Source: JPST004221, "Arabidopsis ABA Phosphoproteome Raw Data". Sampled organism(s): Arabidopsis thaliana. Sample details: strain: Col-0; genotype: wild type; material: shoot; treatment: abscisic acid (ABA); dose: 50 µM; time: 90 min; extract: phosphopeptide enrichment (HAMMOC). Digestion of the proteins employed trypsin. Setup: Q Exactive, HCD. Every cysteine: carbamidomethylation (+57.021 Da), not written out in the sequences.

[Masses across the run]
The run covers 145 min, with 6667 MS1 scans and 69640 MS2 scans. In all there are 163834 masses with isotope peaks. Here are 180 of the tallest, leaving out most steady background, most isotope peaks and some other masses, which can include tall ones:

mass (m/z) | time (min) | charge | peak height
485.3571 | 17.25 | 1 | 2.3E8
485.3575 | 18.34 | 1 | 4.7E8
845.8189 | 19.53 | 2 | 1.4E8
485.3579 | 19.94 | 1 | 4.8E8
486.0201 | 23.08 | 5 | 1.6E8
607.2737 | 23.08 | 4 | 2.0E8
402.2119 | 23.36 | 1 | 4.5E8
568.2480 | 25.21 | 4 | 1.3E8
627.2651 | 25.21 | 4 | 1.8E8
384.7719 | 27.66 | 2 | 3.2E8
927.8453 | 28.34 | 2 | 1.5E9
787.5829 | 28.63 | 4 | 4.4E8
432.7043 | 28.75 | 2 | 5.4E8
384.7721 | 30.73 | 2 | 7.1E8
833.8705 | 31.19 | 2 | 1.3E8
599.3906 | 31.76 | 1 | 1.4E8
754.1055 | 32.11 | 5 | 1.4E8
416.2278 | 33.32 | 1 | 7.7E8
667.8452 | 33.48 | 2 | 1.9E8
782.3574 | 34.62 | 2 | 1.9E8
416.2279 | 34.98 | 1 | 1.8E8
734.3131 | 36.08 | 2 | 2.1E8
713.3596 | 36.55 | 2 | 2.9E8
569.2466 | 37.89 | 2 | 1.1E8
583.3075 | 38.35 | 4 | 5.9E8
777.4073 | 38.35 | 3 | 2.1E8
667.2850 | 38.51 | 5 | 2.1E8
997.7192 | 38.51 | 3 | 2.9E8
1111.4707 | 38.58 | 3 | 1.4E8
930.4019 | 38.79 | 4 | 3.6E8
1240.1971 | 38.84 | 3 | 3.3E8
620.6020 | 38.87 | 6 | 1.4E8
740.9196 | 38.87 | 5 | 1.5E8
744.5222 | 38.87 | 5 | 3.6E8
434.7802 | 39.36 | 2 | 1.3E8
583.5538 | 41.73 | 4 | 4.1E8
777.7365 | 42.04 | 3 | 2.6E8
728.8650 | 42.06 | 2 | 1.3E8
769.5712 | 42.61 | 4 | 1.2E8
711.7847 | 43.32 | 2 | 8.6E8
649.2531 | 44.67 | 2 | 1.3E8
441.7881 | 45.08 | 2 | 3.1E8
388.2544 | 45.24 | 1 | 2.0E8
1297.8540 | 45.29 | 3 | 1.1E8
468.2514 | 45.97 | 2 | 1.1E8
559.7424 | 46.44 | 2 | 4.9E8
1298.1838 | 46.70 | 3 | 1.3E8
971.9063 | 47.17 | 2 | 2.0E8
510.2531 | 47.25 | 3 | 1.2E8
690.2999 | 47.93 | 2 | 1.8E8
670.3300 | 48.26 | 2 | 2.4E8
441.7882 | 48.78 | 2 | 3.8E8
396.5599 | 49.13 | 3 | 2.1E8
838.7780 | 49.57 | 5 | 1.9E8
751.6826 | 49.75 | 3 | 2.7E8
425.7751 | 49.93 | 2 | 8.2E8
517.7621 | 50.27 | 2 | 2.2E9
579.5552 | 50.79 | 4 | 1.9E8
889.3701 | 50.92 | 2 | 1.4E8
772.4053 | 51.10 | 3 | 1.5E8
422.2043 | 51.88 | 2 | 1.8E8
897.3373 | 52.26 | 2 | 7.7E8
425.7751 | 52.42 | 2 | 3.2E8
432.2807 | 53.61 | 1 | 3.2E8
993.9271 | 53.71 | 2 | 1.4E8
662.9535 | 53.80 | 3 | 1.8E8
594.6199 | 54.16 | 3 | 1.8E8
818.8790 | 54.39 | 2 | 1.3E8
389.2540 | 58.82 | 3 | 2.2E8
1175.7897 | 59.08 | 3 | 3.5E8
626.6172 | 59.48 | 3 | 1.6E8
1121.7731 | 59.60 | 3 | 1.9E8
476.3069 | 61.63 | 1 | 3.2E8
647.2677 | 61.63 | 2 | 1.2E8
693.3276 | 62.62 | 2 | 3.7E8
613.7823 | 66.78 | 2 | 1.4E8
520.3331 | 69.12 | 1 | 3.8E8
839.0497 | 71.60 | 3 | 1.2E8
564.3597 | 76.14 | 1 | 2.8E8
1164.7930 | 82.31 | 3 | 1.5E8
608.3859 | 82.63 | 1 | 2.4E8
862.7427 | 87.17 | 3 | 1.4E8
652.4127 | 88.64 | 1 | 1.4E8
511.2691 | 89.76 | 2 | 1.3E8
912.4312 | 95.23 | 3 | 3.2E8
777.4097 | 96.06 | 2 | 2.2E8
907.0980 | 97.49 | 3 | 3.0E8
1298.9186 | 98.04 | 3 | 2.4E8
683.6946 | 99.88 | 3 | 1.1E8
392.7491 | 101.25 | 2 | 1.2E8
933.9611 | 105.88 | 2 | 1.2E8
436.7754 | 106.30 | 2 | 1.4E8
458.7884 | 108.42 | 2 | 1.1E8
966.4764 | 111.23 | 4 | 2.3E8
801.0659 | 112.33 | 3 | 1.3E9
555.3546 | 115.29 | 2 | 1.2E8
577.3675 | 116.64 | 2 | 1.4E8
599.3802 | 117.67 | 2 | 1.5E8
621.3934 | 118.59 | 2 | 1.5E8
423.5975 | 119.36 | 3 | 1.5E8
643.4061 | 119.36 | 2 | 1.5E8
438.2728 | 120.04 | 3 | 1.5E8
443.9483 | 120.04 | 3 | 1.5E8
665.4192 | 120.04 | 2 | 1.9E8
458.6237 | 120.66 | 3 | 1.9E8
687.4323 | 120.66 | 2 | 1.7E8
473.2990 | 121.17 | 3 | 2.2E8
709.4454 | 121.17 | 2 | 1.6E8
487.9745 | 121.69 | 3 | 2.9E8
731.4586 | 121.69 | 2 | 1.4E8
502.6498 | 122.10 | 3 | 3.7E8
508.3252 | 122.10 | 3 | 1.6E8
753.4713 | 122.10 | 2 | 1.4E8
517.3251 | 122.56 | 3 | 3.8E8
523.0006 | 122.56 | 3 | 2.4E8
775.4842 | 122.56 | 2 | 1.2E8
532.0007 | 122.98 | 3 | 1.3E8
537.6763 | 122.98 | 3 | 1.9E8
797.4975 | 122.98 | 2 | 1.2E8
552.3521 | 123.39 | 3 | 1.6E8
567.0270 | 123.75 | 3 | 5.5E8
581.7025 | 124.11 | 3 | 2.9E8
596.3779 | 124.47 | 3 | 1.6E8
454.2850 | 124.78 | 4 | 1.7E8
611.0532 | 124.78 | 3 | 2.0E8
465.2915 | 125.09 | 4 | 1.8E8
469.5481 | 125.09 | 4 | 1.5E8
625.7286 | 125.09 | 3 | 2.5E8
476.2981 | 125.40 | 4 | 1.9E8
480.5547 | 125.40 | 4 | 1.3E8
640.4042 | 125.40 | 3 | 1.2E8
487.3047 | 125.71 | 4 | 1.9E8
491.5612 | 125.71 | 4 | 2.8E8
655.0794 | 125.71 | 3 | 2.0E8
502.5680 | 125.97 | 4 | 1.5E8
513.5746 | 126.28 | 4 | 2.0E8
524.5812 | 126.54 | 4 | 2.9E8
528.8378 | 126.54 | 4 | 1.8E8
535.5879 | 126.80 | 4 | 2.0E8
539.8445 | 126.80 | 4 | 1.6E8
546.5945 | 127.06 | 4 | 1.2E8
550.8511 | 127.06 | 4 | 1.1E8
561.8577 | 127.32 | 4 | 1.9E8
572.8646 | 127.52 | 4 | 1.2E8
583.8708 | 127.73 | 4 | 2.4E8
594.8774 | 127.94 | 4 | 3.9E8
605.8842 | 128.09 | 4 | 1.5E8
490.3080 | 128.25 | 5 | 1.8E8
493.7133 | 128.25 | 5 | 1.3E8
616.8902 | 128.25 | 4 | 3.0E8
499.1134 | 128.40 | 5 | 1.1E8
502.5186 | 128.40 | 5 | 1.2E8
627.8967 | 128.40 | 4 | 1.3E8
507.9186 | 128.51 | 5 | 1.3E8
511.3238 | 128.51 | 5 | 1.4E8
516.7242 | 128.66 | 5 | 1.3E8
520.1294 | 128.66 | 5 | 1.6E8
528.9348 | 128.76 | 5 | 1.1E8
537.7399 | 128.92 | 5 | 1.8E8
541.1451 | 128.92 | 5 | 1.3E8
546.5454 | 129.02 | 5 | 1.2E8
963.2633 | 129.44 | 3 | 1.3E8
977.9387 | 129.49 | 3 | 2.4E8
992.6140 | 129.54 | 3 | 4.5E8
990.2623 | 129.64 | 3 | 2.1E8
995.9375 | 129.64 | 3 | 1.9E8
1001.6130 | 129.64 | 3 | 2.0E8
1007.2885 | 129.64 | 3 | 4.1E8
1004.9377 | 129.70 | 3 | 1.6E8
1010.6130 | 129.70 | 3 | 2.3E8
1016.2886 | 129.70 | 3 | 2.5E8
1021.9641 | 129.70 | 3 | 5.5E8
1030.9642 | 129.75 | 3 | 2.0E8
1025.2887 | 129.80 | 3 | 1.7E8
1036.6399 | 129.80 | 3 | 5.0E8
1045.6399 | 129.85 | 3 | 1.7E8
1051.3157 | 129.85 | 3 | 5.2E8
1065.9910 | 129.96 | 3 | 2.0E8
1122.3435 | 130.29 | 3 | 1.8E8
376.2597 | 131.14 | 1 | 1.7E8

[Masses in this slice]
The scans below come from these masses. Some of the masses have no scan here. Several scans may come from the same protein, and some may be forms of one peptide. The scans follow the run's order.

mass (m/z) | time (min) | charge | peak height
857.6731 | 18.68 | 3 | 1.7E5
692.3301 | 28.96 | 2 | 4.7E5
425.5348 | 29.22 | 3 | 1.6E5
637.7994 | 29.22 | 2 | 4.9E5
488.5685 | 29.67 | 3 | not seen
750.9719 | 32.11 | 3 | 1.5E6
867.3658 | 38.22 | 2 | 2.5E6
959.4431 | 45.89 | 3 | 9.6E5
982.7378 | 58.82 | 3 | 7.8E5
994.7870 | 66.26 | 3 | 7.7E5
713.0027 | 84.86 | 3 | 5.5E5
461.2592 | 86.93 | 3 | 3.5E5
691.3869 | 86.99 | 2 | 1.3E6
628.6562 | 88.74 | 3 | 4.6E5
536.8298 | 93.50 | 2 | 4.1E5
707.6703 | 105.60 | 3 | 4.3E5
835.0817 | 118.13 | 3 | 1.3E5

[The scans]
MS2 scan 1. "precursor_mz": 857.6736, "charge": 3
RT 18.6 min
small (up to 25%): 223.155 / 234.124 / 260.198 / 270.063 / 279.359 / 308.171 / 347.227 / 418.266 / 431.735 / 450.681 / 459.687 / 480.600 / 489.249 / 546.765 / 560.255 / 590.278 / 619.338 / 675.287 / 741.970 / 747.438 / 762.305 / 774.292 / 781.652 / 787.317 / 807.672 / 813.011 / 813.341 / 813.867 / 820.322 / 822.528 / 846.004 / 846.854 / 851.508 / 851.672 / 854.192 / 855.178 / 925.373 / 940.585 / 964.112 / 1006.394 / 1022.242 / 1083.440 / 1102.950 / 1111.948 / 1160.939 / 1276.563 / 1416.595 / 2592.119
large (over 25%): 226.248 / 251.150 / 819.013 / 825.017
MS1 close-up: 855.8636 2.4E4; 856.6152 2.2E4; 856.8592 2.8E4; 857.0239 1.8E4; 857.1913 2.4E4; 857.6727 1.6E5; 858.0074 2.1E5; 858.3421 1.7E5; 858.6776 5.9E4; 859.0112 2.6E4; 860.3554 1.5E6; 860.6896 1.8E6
Ranked matches:
  IHGHDDSSS[+79.9663]SSSDSDDDKNSASLK | 30%
  IHGHDDSS[+79.9663]SSSSDSDDDKNSASLK | 20%
  IHGHDDSSSSSS[+79.9663]DSDDDKNSASLK | 15%
  IHGHDDS[+79.9663]SSSSSDSDDDKNSASLK | 10%
What each peak is (top candidate): a2 at 223.155; b2 at 251.150; y2 at 260.198; b3 at 308.171; y3 at 347.227; y4 at 418.266; y8^2 at 431.735; b9-H3PO4^2 at 459.687; y9^2 at 489.249; y10^2 at 546.765; b5 at 560.255; y11^2 at 590.278; y6 at 619.338; b6 at 675.287; y7 at 747.438; b7 at 762.305; y22^3 at 774.292; parent-H3PO4^3 at 825.017; parent-H2O^3 at 851.672; y19^2 at 1006.394; y21-H3PO4^2 at 1083.440; y22-H3PO4^2 at 1111.948; y22^2 at 1160.939; y12-H2O at 1276.563

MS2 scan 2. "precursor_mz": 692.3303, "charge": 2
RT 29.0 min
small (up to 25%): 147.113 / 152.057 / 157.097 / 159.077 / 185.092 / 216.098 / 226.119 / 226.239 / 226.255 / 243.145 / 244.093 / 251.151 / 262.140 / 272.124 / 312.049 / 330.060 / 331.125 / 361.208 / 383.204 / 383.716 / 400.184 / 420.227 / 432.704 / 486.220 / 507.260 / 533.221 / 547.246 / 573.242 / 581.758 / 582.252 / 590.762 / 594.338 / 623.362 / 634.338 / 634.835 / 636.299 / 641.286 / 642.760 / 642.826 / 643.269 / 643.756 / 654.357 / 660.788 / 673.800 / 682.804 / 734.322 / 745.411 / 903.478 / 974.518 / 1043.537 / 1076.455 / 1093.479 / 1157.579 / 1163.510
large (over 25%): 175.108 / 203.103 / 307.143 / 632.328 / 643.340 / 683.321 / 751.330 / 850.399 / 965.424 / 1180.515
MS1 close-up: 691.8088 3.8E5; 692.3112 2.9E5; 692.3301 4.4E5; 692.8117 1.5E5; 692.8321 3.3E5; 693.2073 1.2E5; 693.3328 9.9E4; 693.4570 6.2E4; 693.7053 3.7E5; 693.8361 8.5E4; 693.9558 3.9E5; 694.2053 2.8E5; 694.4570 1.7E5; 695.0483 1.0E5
Ranked matches:
  KNS[+79.9663]AGTLPSSVDK | 99%
What each peak is: y1 at 147.113; b2-NH3 at 226.119; b2 at 243.145; y2 at 262.140; internal PSS at 272.124; y3 at 361.208; b4-H3PO4 at 383.204; internal PSSVD at 486.220; y6 at 632.328; parent-H3PO4^2 at 643.340; b7-H3PO4 at 654.357; parent-H2O^2 at 683.321; b7-H2O at 734.322; y7 at 745.411; y9 at 903.478; y10 at 974.518; y11-H3PO4 at 1043.537; y12-H3PO4 at 1157.579
Probably mixed in: TTSQDVDESICK (2+, m/z 691.81): b2 at 203.103; y2 at 307.143; y3 at 420.227; y4 at 507.260; b5 at 533.221; y5 at 636.299; y6 at 751.330; y7 at 850.399; y8 at 965.424; y9 at 1093.479; y10 at 1180.515

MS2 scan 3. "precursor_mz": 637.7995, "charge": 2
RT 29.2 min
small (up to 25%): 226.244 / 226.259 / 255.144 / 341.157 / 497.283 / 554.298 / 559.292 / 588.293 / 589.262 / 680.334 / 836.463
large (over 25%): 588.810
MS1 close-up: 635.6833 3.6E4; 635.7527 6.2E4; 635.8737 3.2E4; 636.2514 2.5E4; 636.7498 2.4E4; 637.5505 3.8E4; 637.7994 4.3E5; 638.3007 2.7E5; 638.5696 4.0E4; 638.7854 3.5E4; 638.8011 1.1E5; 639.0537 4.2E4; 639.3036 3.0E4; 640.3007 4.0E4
Ranked matches:
  S[+79.9663]RDPLEPQPR | 90%
What each peak is: y2-NH3 at 255.144; b3-H3PO4 at 341.157; y4 at 497.283; y9^2 at 554.298; parent-H3PO4^2 at 588.810; b6-H3PO4 at 680.334; y7 at 836.463

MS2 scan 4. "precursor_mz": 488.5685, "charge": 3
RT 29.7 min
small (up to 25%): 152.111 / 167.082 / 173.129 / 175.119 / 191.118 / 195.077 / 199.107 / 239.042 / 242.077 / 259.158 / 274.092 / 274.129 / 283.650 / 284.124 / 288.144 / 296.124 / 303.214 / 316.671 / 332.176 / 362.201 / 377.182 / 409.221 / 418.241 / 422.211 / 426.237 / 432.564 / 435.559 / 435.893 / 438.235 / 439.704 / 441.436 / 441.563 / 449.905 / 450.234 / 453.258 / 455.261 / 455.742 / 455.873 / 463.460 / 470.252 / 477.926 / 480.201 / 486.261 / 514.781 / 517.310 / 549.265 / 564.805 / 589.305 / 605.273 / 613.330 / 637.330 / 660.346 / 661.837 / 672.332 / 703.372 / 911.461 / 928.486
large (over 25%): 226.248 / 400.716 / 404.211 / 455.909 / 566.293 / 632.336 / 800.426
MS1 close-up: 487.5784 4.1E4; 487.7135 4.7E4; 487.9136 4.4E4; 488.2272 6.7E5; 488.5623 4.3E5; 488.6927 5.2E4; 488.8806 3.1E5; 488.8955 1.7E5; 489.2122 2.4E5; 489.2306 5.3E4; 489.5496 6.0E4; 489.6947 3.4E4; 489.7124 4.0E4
Ranked matches:
  AS[+79.9663]PTVQPADVDRK | 99%
What each peak is: y2^2 at 152.111; internal PT at 199.107; b2 at 239.042; y4^2 at 259.158; internal PAD at 284.124; y2 at 303.214; y5^2 at 316.671; y7^2 at 400.716; y11^3 at 409.221; y3 at 418.241; internal PTVQ at 426.237; b5-H3PO4 at 438.235; y8-H2O^2 at 455.742; parent-H3PO4^3 at 455.909; y4 at 517.310; y10^2 at 564.805; b6-H3PO4 at 566.293; y11^2 at 613.330; y5 at 632.336; y6 at 703.372; y7 at 800.426; y8-NH3 at 911.461; y8 at 928.486

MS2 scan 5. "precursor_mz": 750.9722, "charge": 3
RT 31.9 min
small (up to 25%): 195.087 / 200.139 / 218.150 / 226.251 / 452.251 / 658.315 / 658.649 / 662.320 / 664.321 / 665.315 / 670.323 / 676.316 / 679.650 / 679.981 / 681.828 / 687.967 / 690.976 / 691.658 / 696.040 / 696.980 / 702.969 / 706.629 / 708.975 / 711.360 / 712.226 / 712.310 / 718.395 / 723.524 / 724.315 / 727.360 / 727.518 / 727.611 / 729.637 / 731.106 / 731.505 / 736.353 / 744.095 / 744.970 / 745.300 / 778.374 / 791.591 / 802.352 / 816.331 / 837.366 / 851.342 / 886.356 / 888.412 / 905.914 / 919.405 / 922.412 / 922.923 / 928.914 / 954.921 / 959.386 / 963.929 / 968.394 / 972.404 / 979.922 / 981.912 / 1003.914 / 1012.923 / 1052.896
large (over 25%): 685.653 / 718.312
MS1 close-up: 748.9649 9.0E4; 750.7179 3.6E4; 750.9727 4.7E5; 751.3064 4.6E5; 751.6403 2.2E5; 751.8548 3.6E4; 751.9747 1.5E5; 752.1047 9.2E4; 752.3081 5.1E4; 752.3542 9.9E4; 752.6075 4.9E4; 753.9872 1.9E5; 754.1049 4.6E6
Ranked matches:
  GHS[+79.9663]RENS[+79.9663]LEM[+15.9949]RPNDSFAK | 90%
What each peak is: b2 at 195.087; y2-H2O at 200.139; y2 at 218.150; y4 at 452.251; y11^2 at 662.320; parent-H3PO4^3 at 718.312; parent-CH4SO^3 at 729.637; parent-H2O^3 at 744.970; parent-NH3^3 at 745.300; y7 at 778.374; b14-H3PO4^2 at 851.342; b16-H3PO4^2 at 968.394; y16-H3PO4^2 at 979.922; b17-H3PO4^2 at 1003.914; b17^2 at 1052.896

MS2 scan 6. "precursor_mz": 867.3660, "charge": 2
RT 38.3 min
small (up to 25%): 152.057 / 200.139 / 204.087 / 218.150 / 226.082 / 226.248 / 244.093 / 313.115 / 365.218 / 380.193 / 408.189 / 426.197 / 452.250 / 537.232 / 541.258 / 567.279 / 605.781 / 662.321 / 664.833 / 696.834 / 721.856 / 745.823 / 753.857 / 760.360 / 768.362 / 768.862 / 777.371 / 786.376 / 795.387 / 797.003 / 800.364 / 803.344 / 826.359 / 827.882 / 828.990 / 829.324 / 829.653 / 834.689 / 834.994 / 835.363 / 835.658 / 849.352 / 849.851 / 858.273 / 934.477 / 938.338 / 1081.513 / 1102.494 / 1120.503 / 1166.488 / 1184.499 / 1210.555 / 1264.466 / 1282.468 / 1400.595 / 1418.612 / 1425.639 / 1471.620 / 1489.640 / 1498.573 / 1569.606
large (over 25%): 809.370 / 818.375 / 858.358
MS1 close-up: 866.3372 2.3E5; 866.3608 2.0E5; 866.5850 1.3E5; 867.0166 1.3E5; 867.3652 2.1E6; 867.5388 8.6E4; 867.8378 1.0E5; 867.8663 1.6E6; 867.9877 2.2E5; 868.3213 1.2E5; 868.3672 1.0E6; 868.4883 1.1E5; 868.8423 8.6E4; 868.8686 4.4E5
Relative to scan 5, the neutral mass is about 517.18 Da lighter. The peaks in common include that scan's y2, y4 and y11^2.
Ranked matches:
  ENS[+79.9663]LEM[+15.9949]RPNDSFAK | 99%
What each peak is: y2-H2O at 200.139; y2 at 218.150; b2-H2O at 226.082; b2 at 244.093; b3-H3PO4 at 313.115; y3 at 365.218; b4-H3PO4 at 426.197; y4 at 452.250; y9^2 at 541.258; y5 at 567.279; y10^2 at 605.781; y11^2 at 662.321; y12-H3PO4^2 at 696.834; y12^2 at 745.823; y13-H3PO4^2 at 753.857; y7-H2O at 760.360; parent-H3PO4^2 at 818.375; parent-CH4SO^2 at 835.363; parent-H2O^2 at 858.358; y8 at 934.477; b7-H2O at 938.338; y9 at 1081.513; b10-H3PO4 at 1184.499; y10 at 1210.555; b10-H2O at 1264.466; b10 at 1282.468; b12-H3PO4 at 1418.612; b13-H3PO4 at 1489.640; b12-H2O at 1498.573; b13-H2O at 1569.606

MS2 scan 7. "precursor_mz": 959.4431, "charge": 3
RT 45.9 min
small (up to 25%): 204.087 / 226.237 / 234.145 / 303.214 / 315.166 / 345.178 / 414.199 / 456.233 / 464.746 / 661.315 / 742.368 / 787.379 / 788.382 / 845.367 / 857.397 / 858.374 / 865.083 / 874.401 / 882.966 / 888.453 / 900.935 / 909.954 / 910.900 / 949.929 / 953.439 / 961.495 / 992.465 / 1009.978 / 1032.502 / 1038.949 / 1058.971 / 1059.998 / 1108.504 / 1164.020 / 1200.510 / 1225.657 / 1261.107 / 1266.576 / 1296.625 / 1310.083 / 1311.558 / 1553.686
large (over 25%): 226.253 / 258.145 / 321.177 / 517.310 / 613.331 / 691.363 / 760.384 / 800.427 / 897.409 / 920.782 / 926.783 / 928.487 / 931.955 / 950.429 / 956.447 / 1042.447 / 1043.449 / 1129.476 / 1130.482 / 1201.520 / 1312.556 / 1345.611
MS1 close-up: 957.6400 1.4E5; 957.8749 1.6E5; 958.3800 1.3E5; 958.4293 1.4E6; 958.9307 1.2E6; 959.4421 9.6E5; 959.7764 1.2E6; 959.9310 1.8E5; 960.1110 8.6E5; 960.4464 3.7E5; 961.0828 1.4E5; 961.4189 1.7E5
Relative to scan 4, the neutral mass is about 1412.62 Da heavier. The peaks in common include scan 4's y2, y4, y7, y8 and y11^2.
Ranked matches:
  SVASSTQVSS[+79.9663]PSSKAS[+79.9663]PTVQPADVDRK | 55%
  SVASSTQVSS[+79.9663]PSS[+79.9663]KASPTVQPADVDRK | 15%
  SVASSTQVSS[+79.9663]PS[+79.9663]SKASPTVQPADVDRK | 10%
  SVASSTQVS[+79.9663]SPSSKAS[+79.9663]PTVQPADVDRK | 5%
What each peak is (top candidate): b3 at 258.145; y2 at 303.214; internal QVS at 315.166; b4 at 345.178; b5-H2O at 414.199; y8-NH3^2 at 456.233; y8^2 at 464.746; y4 at 517.310; y11^2 at 613.331; b7 at 661.315; b8-H2O at 742.368; b8 at 760.384; y7 at 800.427; y17-H3PO4^2 at 882.966; y25^3 at 897.409; parent-H3PO4^3 at 926.783; y8 at 928.487; y17^2 at 931.955; parent-H2O^3 at 953.439; y19-H3PO4^2 at 1009.978; b20^2 at 1038.949; y19^2 at 1058.971; y20^2 at 1108.504; y21-NH3^2 at 1164.020; y11 at 1225.657; y24-H3PO4^2 at 1261.107; y23^2 at 1266.576; y25-H3PO4^2 at 1296.625; y24^2 at 1310.083; y25^2 at 1345.611; b16-H3PO4 at 1553.686

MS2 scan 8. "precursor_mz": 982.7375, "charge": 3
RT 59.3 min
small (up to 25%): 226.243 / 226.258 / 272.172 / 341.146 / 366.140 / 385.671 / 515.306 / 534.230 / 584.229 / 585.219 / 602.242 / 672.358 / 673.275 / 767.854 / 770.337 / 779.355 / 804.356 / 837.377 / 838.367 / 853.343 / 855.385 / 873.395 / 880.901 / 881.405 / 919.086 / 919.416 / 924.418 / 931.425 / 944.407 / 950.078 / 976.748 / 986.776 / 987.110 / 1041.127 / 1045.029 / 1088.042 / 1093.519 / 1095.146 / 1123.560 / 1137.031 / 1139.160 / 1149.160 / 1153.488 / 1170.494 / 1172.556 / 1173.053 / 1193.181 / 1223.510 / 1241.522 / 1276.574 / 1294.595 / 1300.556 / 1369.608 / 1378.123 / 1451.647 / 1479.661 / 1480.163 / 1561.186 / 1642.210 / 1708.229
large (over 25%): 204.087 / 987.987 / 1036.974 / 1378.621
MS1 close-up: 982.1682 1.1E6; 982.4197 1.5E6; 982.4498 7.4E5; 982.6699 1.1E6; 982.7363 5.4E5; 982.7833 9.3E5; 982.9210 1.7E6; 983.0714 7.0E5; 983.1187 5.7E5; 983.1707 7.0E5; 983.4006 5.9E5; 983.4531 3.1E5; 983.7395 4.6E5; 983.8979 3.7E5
Ranked matches:
  EAMSAASDGNHVAPPELM[+15.9949]GQS[+79.9663]PPHS[+79.9663]PR | 60%
What each peak is: y2 at 272.172; y6^2 at 385.671; y6-H3PO4 at 672.358; y5 at 673.275; y6 at 770.337; y14-H3PO4^2 at 804.356; y14^2 at 853.343; parent-H3PO4^3 at 950.078; parent-H2O^3 at 976.748; b12 at 1170.494; b13-H2O at 1223.510; b13 at 1241.522

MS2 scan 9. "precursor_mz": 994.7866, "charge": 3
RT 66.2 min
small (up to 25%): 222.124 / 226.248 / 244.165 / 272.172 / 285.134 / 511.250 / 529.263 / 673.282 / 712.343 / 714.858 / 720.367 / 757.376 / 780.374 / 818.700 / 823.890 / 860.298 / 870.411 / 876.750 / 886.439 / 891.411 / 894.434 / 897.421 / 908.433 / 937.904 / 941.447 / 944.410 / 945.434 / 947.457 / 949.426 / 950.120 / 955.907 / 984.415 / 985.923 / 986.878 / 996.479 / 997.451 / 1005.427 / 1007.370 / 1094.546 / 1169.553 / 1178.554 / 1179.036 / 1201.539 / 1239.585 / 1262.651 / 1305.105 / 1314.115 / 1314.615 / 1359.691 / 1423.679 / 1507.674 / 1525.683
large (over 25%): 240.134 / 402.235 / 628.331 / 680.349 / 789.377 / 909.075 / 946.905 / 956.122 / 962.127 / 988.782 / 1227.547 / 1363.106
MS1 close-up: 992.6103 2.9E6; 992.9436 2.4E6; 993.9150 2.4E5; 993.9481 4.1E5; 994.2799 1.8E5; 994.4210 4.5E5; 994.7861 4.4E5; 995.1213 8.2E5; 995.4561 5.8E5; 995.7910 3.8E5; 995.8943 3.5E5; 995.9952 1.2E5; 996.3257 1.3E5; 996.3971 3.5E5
Ranked matches:
  EKPSSPPTFDDGPTS[+79.9663]PPASLHEPEPSAK | 90%
What each peak is: b2-H2O at 240.134; y4 at 402.235; b5-H2O at 511.250; b5 at 529.263; y6 at 628.331; internal PPTFDD at 673.282; y13^2 at 680.349; y14-H3PO4^2 at 714.858; y7 at 757.376; y17^2 at 891.411; y8 at 894.434; y26^3 at 909.075; parent-H3PO4^3 at 962.127; parent-H2O^3 at 988.782; y10 at 1094.546; y23-H3PO4^2 at 1178.554; b11 at 1201.539; y23^2 at 1227.547; y26-H3PO4^2 at 1314.115; y26-H3PO4^2 iso1 at 1314.615; y13 at 1359.691; y26^2 at 1363.106; b15-H3PO4 at 1525.683

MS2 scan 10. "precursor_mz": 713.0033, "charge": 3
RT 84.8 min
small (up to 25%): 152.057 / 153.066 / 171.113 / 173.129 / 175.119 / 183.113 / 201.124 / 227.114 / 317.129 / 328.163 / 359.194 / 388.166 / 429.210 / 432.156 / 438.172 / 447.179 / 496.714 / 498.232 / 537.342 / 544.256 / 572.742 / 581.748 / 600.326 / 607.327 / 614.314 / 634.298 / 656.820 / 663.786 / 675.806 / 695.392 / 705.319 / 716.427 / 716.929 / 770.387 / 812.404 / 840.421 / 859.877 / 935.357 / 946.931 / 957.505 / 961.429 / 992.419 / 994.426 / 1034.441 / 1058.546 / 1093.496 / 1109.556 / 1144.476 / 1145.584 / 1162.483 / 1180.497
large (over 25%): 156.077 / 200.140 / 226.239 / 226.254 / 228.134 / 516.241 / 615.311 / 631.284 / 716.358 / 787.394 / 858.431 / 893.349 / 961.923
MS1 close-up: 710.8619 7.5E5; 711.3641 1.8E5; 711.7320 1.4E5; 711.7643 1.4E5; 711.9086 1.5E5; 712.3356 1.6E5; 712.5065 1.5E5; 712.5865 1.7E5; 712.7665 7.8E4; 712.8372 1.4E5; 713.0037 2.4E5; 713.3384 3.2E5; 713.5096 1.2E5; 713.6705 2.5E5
Ranked matches:
  NICGVDSM[+15.9949]VSTVAATVSTTAH | 99%
What each peak is: y1 at 156.077; internal VA at 171.113; internal TV-CO at 173.129; internal TV-H2O at 183.113; a2 at 200.140; internal TV at 201.124; y2 at 227.114; b2 at 228.134; internal CGV at 317.129; y3 at 328.163; internal STVA at 359.194; b3 at 388.166; y4 at 429.210; internal CGVD at 432.156; y5-H2O at 498.232; y5 at 516.241; b5 at 544.256; y6 at 615.311; y7 at 716.358; y8 at 787.394; y9-H2O at 840.421; y9 at 858.431; b8 at 893.349; y10 at 957.505; b9 at 992.419; y11 at 1058.546; y12 at 1145.584; b11-H2O at 1162.483; b11 at 1180.497

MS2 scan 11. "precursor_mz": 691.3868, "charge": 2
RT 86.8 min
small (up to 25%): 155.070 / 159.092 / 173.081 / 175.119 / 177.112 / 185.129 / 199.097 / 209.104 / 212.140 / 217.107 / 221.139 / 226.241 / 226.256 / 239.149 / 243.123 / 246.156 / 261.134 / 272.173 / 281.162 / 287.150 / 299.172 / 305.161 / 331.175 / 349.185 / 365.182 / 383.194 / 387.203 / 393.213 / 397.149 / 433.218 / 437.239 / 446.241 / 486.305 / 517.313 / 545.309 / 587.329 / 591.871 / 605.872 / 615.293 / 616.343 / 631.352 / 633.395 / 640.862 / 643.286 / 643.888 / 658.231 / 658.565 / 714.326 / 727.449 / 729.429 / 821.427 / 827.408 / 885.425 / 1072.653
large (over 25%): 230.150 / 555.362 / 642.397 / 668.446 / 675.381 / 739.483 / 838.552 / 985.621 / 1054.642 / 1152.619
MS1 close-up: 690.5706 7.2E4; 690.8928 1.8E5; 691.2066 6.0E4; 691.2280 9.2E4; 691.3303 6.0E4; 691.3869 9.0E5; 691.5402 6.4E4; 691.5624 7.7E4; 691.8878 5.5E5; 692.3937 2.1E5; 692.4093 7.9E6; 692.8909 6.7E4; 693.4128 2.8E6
Ranked matches:
  TKS[+79.9663]FVALPVIAR | 99%
What each peak is: y1 at 175.119; internal AL at 185.129; b2-H2O at 212.140; b2 at 230.150; y2 at 246.156; b3-H3PO4 at 299.172; b3 at 397.149; b4-H3PO4 at 446.241; b5-H3PO4 at 545.309; y5 at 555.362; y11-H3PO4^2 at 591.871; a5 at 615.293; b6-H3PO4 at 616.343; y11^2 at 640.862; parent-H3PO4^2 at 642.397; b5 at 643.286; y6 at 668.446; b6 at 714.326; b7-H3PO4 at 729.429; y7 at 739.483; b7 at 827.408; y8 at 838.552; y9 at 985.621; y10-H3PO4 at 1054.642; y10 at 1152.619

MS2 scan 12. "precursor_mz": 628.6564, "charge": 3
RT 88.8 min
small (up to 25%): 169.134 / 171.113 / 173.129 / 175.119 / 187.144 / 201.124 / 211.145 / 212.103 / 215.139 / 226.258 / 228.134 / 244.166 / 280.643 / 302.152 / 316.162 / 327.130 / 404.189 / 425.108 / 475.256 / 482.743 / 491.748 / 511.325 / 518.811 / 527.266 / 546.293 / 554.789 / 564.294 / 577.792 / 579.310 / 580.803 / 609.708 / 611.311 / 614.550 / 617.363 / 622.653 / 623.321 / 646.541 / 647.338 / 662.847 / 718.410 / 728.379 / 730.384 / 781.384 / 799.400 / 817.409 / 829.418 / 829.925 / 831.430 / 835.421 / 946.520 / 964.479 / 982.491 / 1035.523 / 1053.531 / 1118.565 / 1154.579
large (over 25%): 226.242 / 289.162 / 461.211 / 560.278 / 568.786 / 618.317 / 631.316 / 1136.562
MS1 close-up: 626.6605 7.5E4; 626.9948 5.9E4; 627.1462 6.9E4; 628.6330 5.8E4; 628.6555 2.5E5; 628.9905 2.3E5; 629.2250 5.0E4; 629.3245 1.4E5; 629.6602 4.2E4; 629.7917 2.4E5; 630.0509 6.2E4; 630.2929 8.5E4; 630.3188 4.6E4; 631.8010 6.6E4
Ranked matches:
  TPIYATTSFATVAVGN[+0.9840]NR | 95%
What each peak is: a2 at 171.113; internal TV-CO at 173.129; y1 at 175.119; internal TV at 201.124; internal PI at 211.145; internal AVG at 228.134; y5^2 at 280.643; y2 at 289.162; y6^2 at 316.162; y3 at 404.189; y4 at 461.211; b4 at 475.256; b5 at 546.293; y5 at 560.278; y11^2 at 568.786; parent-H2O^3 at 622.653; y6 at 631.316; b6 at 647.338; y7 at 730.384; b8-H2O at 817.409; y8 at 831.430; b8 at 835.421; b9-H2O at 964.479; b9 at 982.491; b10-H2O at 1035.523; b10 at 1053.531; y11-H2O at 1118.565; y11 at 1136.562; b11 at 1154.579

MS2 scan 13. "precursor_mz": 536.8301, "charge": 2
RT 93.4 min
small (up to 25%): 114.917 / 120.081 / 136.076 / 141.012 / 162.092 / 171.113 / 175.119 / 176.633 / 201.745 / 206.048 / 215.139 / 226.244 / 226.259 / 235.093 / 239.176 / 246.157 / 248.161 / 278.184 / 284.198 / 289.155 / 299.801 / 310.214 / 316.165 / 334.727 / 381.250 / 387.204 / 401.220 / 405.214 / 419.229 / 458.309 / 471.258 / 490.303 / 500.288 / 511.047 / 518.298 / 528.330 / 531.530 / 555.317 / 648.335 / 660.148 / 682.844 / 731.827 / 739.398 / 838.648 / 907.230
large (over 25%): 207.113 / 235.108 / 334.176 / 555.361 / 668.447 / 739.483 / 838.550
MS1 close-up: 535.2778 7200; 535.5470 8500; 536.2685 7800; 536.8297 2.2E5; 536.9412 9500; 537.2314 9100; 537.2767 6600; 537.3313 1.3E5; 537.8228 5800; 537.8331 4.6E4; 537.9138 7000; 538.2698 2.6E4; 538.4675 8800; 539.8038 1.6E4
Compared with scan 11, this peptide measures about 309.11 Da lighter. Recurring here: that scan's y1, y2, y5, y6, y7 and y8. Moved by the same mass: that scan's b5 to 334.176 (b3 here), b6 to 405.214 (b4 here), b7 to 518.298 (b5 here).
Ranked matches:
  SFVALPVIAR | 99%
What each peak is: imm. F at 120.081; internal VA at 171.113; y1 at 175.119; a2 at 207.113; b2 at 235.108; y2 at 246.157; y5^2 at 278.184; internal VAL at 284.198; internal LPV at 310.214; b3-H2O at 316.165; b3 at 334.176; y6^2 at 334.727; internal VALP at 381.250; b4-H2O at 387.204; b4 at 405.214; y4 at 458.309; a5 at 490.303; b5-H2O at 500.288; b5 at 518.298; y5 at 555.361; y6 at 668.447; y7 at 739.483; y8 at 838.550

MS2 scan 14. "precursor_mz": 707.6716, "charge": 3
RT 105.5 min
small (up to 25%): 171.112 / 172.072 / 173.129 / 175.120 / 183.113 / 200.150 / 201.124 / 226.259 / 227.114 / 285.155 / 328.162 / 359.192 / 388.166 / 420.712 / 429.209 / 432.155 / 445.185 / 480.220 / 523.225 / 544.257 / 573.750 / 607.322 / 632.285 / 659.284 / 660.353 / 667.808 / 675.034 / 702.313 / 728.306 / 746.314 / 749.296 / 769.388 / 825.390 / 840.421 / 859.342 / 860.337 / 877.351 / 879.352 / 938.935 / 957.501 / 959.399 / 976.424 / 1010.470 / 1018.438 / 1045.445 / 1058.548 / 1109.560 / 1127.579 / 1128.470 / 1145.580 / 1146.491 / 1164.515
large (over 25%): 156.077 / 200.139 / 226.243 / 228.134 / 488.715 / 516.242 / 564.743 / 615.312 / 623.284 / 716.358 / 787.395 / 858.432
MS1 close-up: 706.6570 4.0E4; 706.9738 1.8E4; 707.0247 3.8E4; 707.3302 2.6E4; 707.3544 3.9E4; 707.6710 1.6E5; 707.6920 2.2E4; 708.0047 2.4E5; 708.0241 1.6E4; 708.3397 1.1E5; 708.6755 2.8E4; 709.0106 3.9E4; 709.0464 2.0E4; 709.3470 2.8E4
Against scan 10, the neutral mass is about 16.00 Da lighter. Shared peaks include scan 10's y5, y6, y7, y8, y9, y10, y11 and y12. Shifted by that mass: that scan's b8 to 877.351, b9 to 976.424.
Ranked matches:
  NICGVDSMVSTVAATVSTTAH | 99%
What each peak is: y1 at 156.077; internal VA at 171.112; internal TV-CO at 173.129; internal TV-H2O at 183.113; a2 at 200.139; internal TV at 201.124; y2 at 227.114; b2 at 228.134; y3 at 328.162; internal STVA at 359.192; b3 at 388.166; y9-H2O^2 at 420.712; y4 at 429.209; internal CGVD at 432.155; b4 at 445.185; y5 at 516.242; b5 at 544.257; y6 at 615.312; b6 at 659.284; y7 at 716.358; b7-H2O at 728.306; b7 at 746.314; y8-H2O at 769.388; y8 at 787.395; y9-H2O at 840.421; y9 at 858.432; b8-H2O at 859.342; b8 at 877.351; y10 at 957.501; b9-NH3 at 959.399; b9 at 976.424; b10-H2O at 1045.445; y11 at 1058.548; y12-H2O at 1127.579; y12 at 1145.580; b11-H2O at 1146.491

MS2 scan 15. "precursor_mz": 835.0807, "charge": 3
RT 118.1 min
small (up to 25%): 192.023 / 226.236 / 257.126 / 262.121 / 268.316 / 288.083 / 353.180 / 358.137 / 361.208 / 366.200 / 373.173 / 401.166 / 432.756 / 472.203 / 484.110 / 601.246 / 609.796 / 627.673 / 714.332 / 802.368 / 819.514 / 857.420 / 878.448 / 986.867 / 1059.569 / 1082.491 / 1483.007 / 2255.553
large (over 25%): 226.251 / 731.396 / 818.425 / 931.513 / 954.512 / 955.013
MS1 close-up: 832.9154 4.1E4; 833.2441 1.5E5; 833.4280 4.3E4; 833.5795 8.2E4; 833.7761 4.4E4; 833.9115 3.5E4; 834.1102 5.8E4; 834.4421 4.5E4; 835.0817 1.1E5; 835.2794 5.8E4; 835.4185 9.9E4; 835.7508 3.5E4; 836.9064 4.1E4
Ranked matches:
  DDGLAEICSLLEQQISPSSVVDK | 90%
What each peak is: internal QQ at 257.126; b3 at 288.083; y3 at 361.208; y7^2 at 366.200; a4 at 373.173; b4 at 401.166; b5 at 472.203; b6 at 601.246; b7 at 714.332; y7 at 731.396; y8 at 818.425; y9 at 931.513; y10 at 1059.569

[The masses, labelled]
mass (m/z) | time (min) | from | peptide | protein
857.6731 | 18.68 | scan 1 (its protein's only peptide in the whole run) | IHGHDDSSS[+79.9663]SSSDSDDDKNSASLK (only a guess) | RTNLB3, if the peptide is right (rests on one peptide)
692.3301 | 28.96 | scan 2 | KNS[+79.9663]AGTLPSSVDK | KAC2
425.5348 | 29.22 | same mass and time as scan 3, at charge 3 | S[+79.9663]RDPLEPQPR | KAC2
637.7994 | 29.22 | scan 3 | S[+79.9663]RDPLEPQPR | KAC2
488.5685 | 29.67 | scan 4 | AS[+79.9663]PTVQPADVDRK | KAC2
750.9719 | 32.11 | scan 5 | GHS[+79.9663]RENS[+79.9663]LEM[+15.9949]RPNDSFAK | ISTL4
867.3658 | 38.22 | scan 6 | ENS[+79.9663]LEM[+15.9949]RPNDSFAK | ISTL4
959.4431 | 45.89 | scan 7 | SVASSTQVSS[+79.9663]PSSKAS[+79.9663]PTVQPADVDRK (site uncertain) | KAC2
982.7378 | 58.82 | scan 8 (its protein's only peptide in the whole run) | EAMSAASDGNHVAPPELM[+15.9949]GQS[+79.9663]PPHS[+79.9663]PR (uncertain) | KINB2, if the peptide is right (rests on one peptide)
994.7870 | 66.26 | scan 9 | EKPSSPPTFDDGPTS[+79.9663]PPASLHEPEPSAK | ISTL4
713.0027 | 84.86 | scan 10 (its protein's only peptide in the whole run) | NICGVDSM[+15.9949]VSTVAATVSTTAH | RD19A (rests on one peptide)
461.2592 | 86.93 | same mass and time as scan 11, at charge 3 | TKS[+79.9663]FVALPVIAR | RPS17
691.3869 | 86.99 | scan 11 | TKS[+79.9663]FVALPVIAR | RPS17
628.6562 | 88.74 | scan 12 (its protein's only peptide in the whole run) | TPIYATTSFATVAVGN[+0.9840]NR | PNSL1 (rests on one peptide)
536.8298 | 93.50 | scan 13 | SFVALPVIAR | RPS17
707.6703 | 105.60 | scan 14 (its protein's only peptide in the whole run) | NICGVDSMVSTVAATVSTTAH | RD19A (rests on one peptide)
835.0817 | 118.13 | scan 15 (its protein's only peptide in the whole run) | DDGLAEICSLLEQQISPSSVVDK | TRN1 (rests on one peptide)

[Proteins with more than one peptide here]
- Scans 2, 3, 4 and 7: 4 peptides of Kinesin like protein for actin based chloroplast movement 2 (KAC2, A0A1P8BDP7). These scans cover residues 603-612 and 656-694 of its 1274 residues.
- Scans 5, 6 and 9: 3 peptides of Regulator of Vps4 activity in the MVB pathway protein (ISTL4, F4JNM2). These scans cover residues 406-423 and 578-605 of its 1090 residues.
- Scans 11 and 13: 2 peptides of Small ribosomal subunit protein uS17c (RPS17, P16180). These scans cover residues 115-126 of its 149 residues.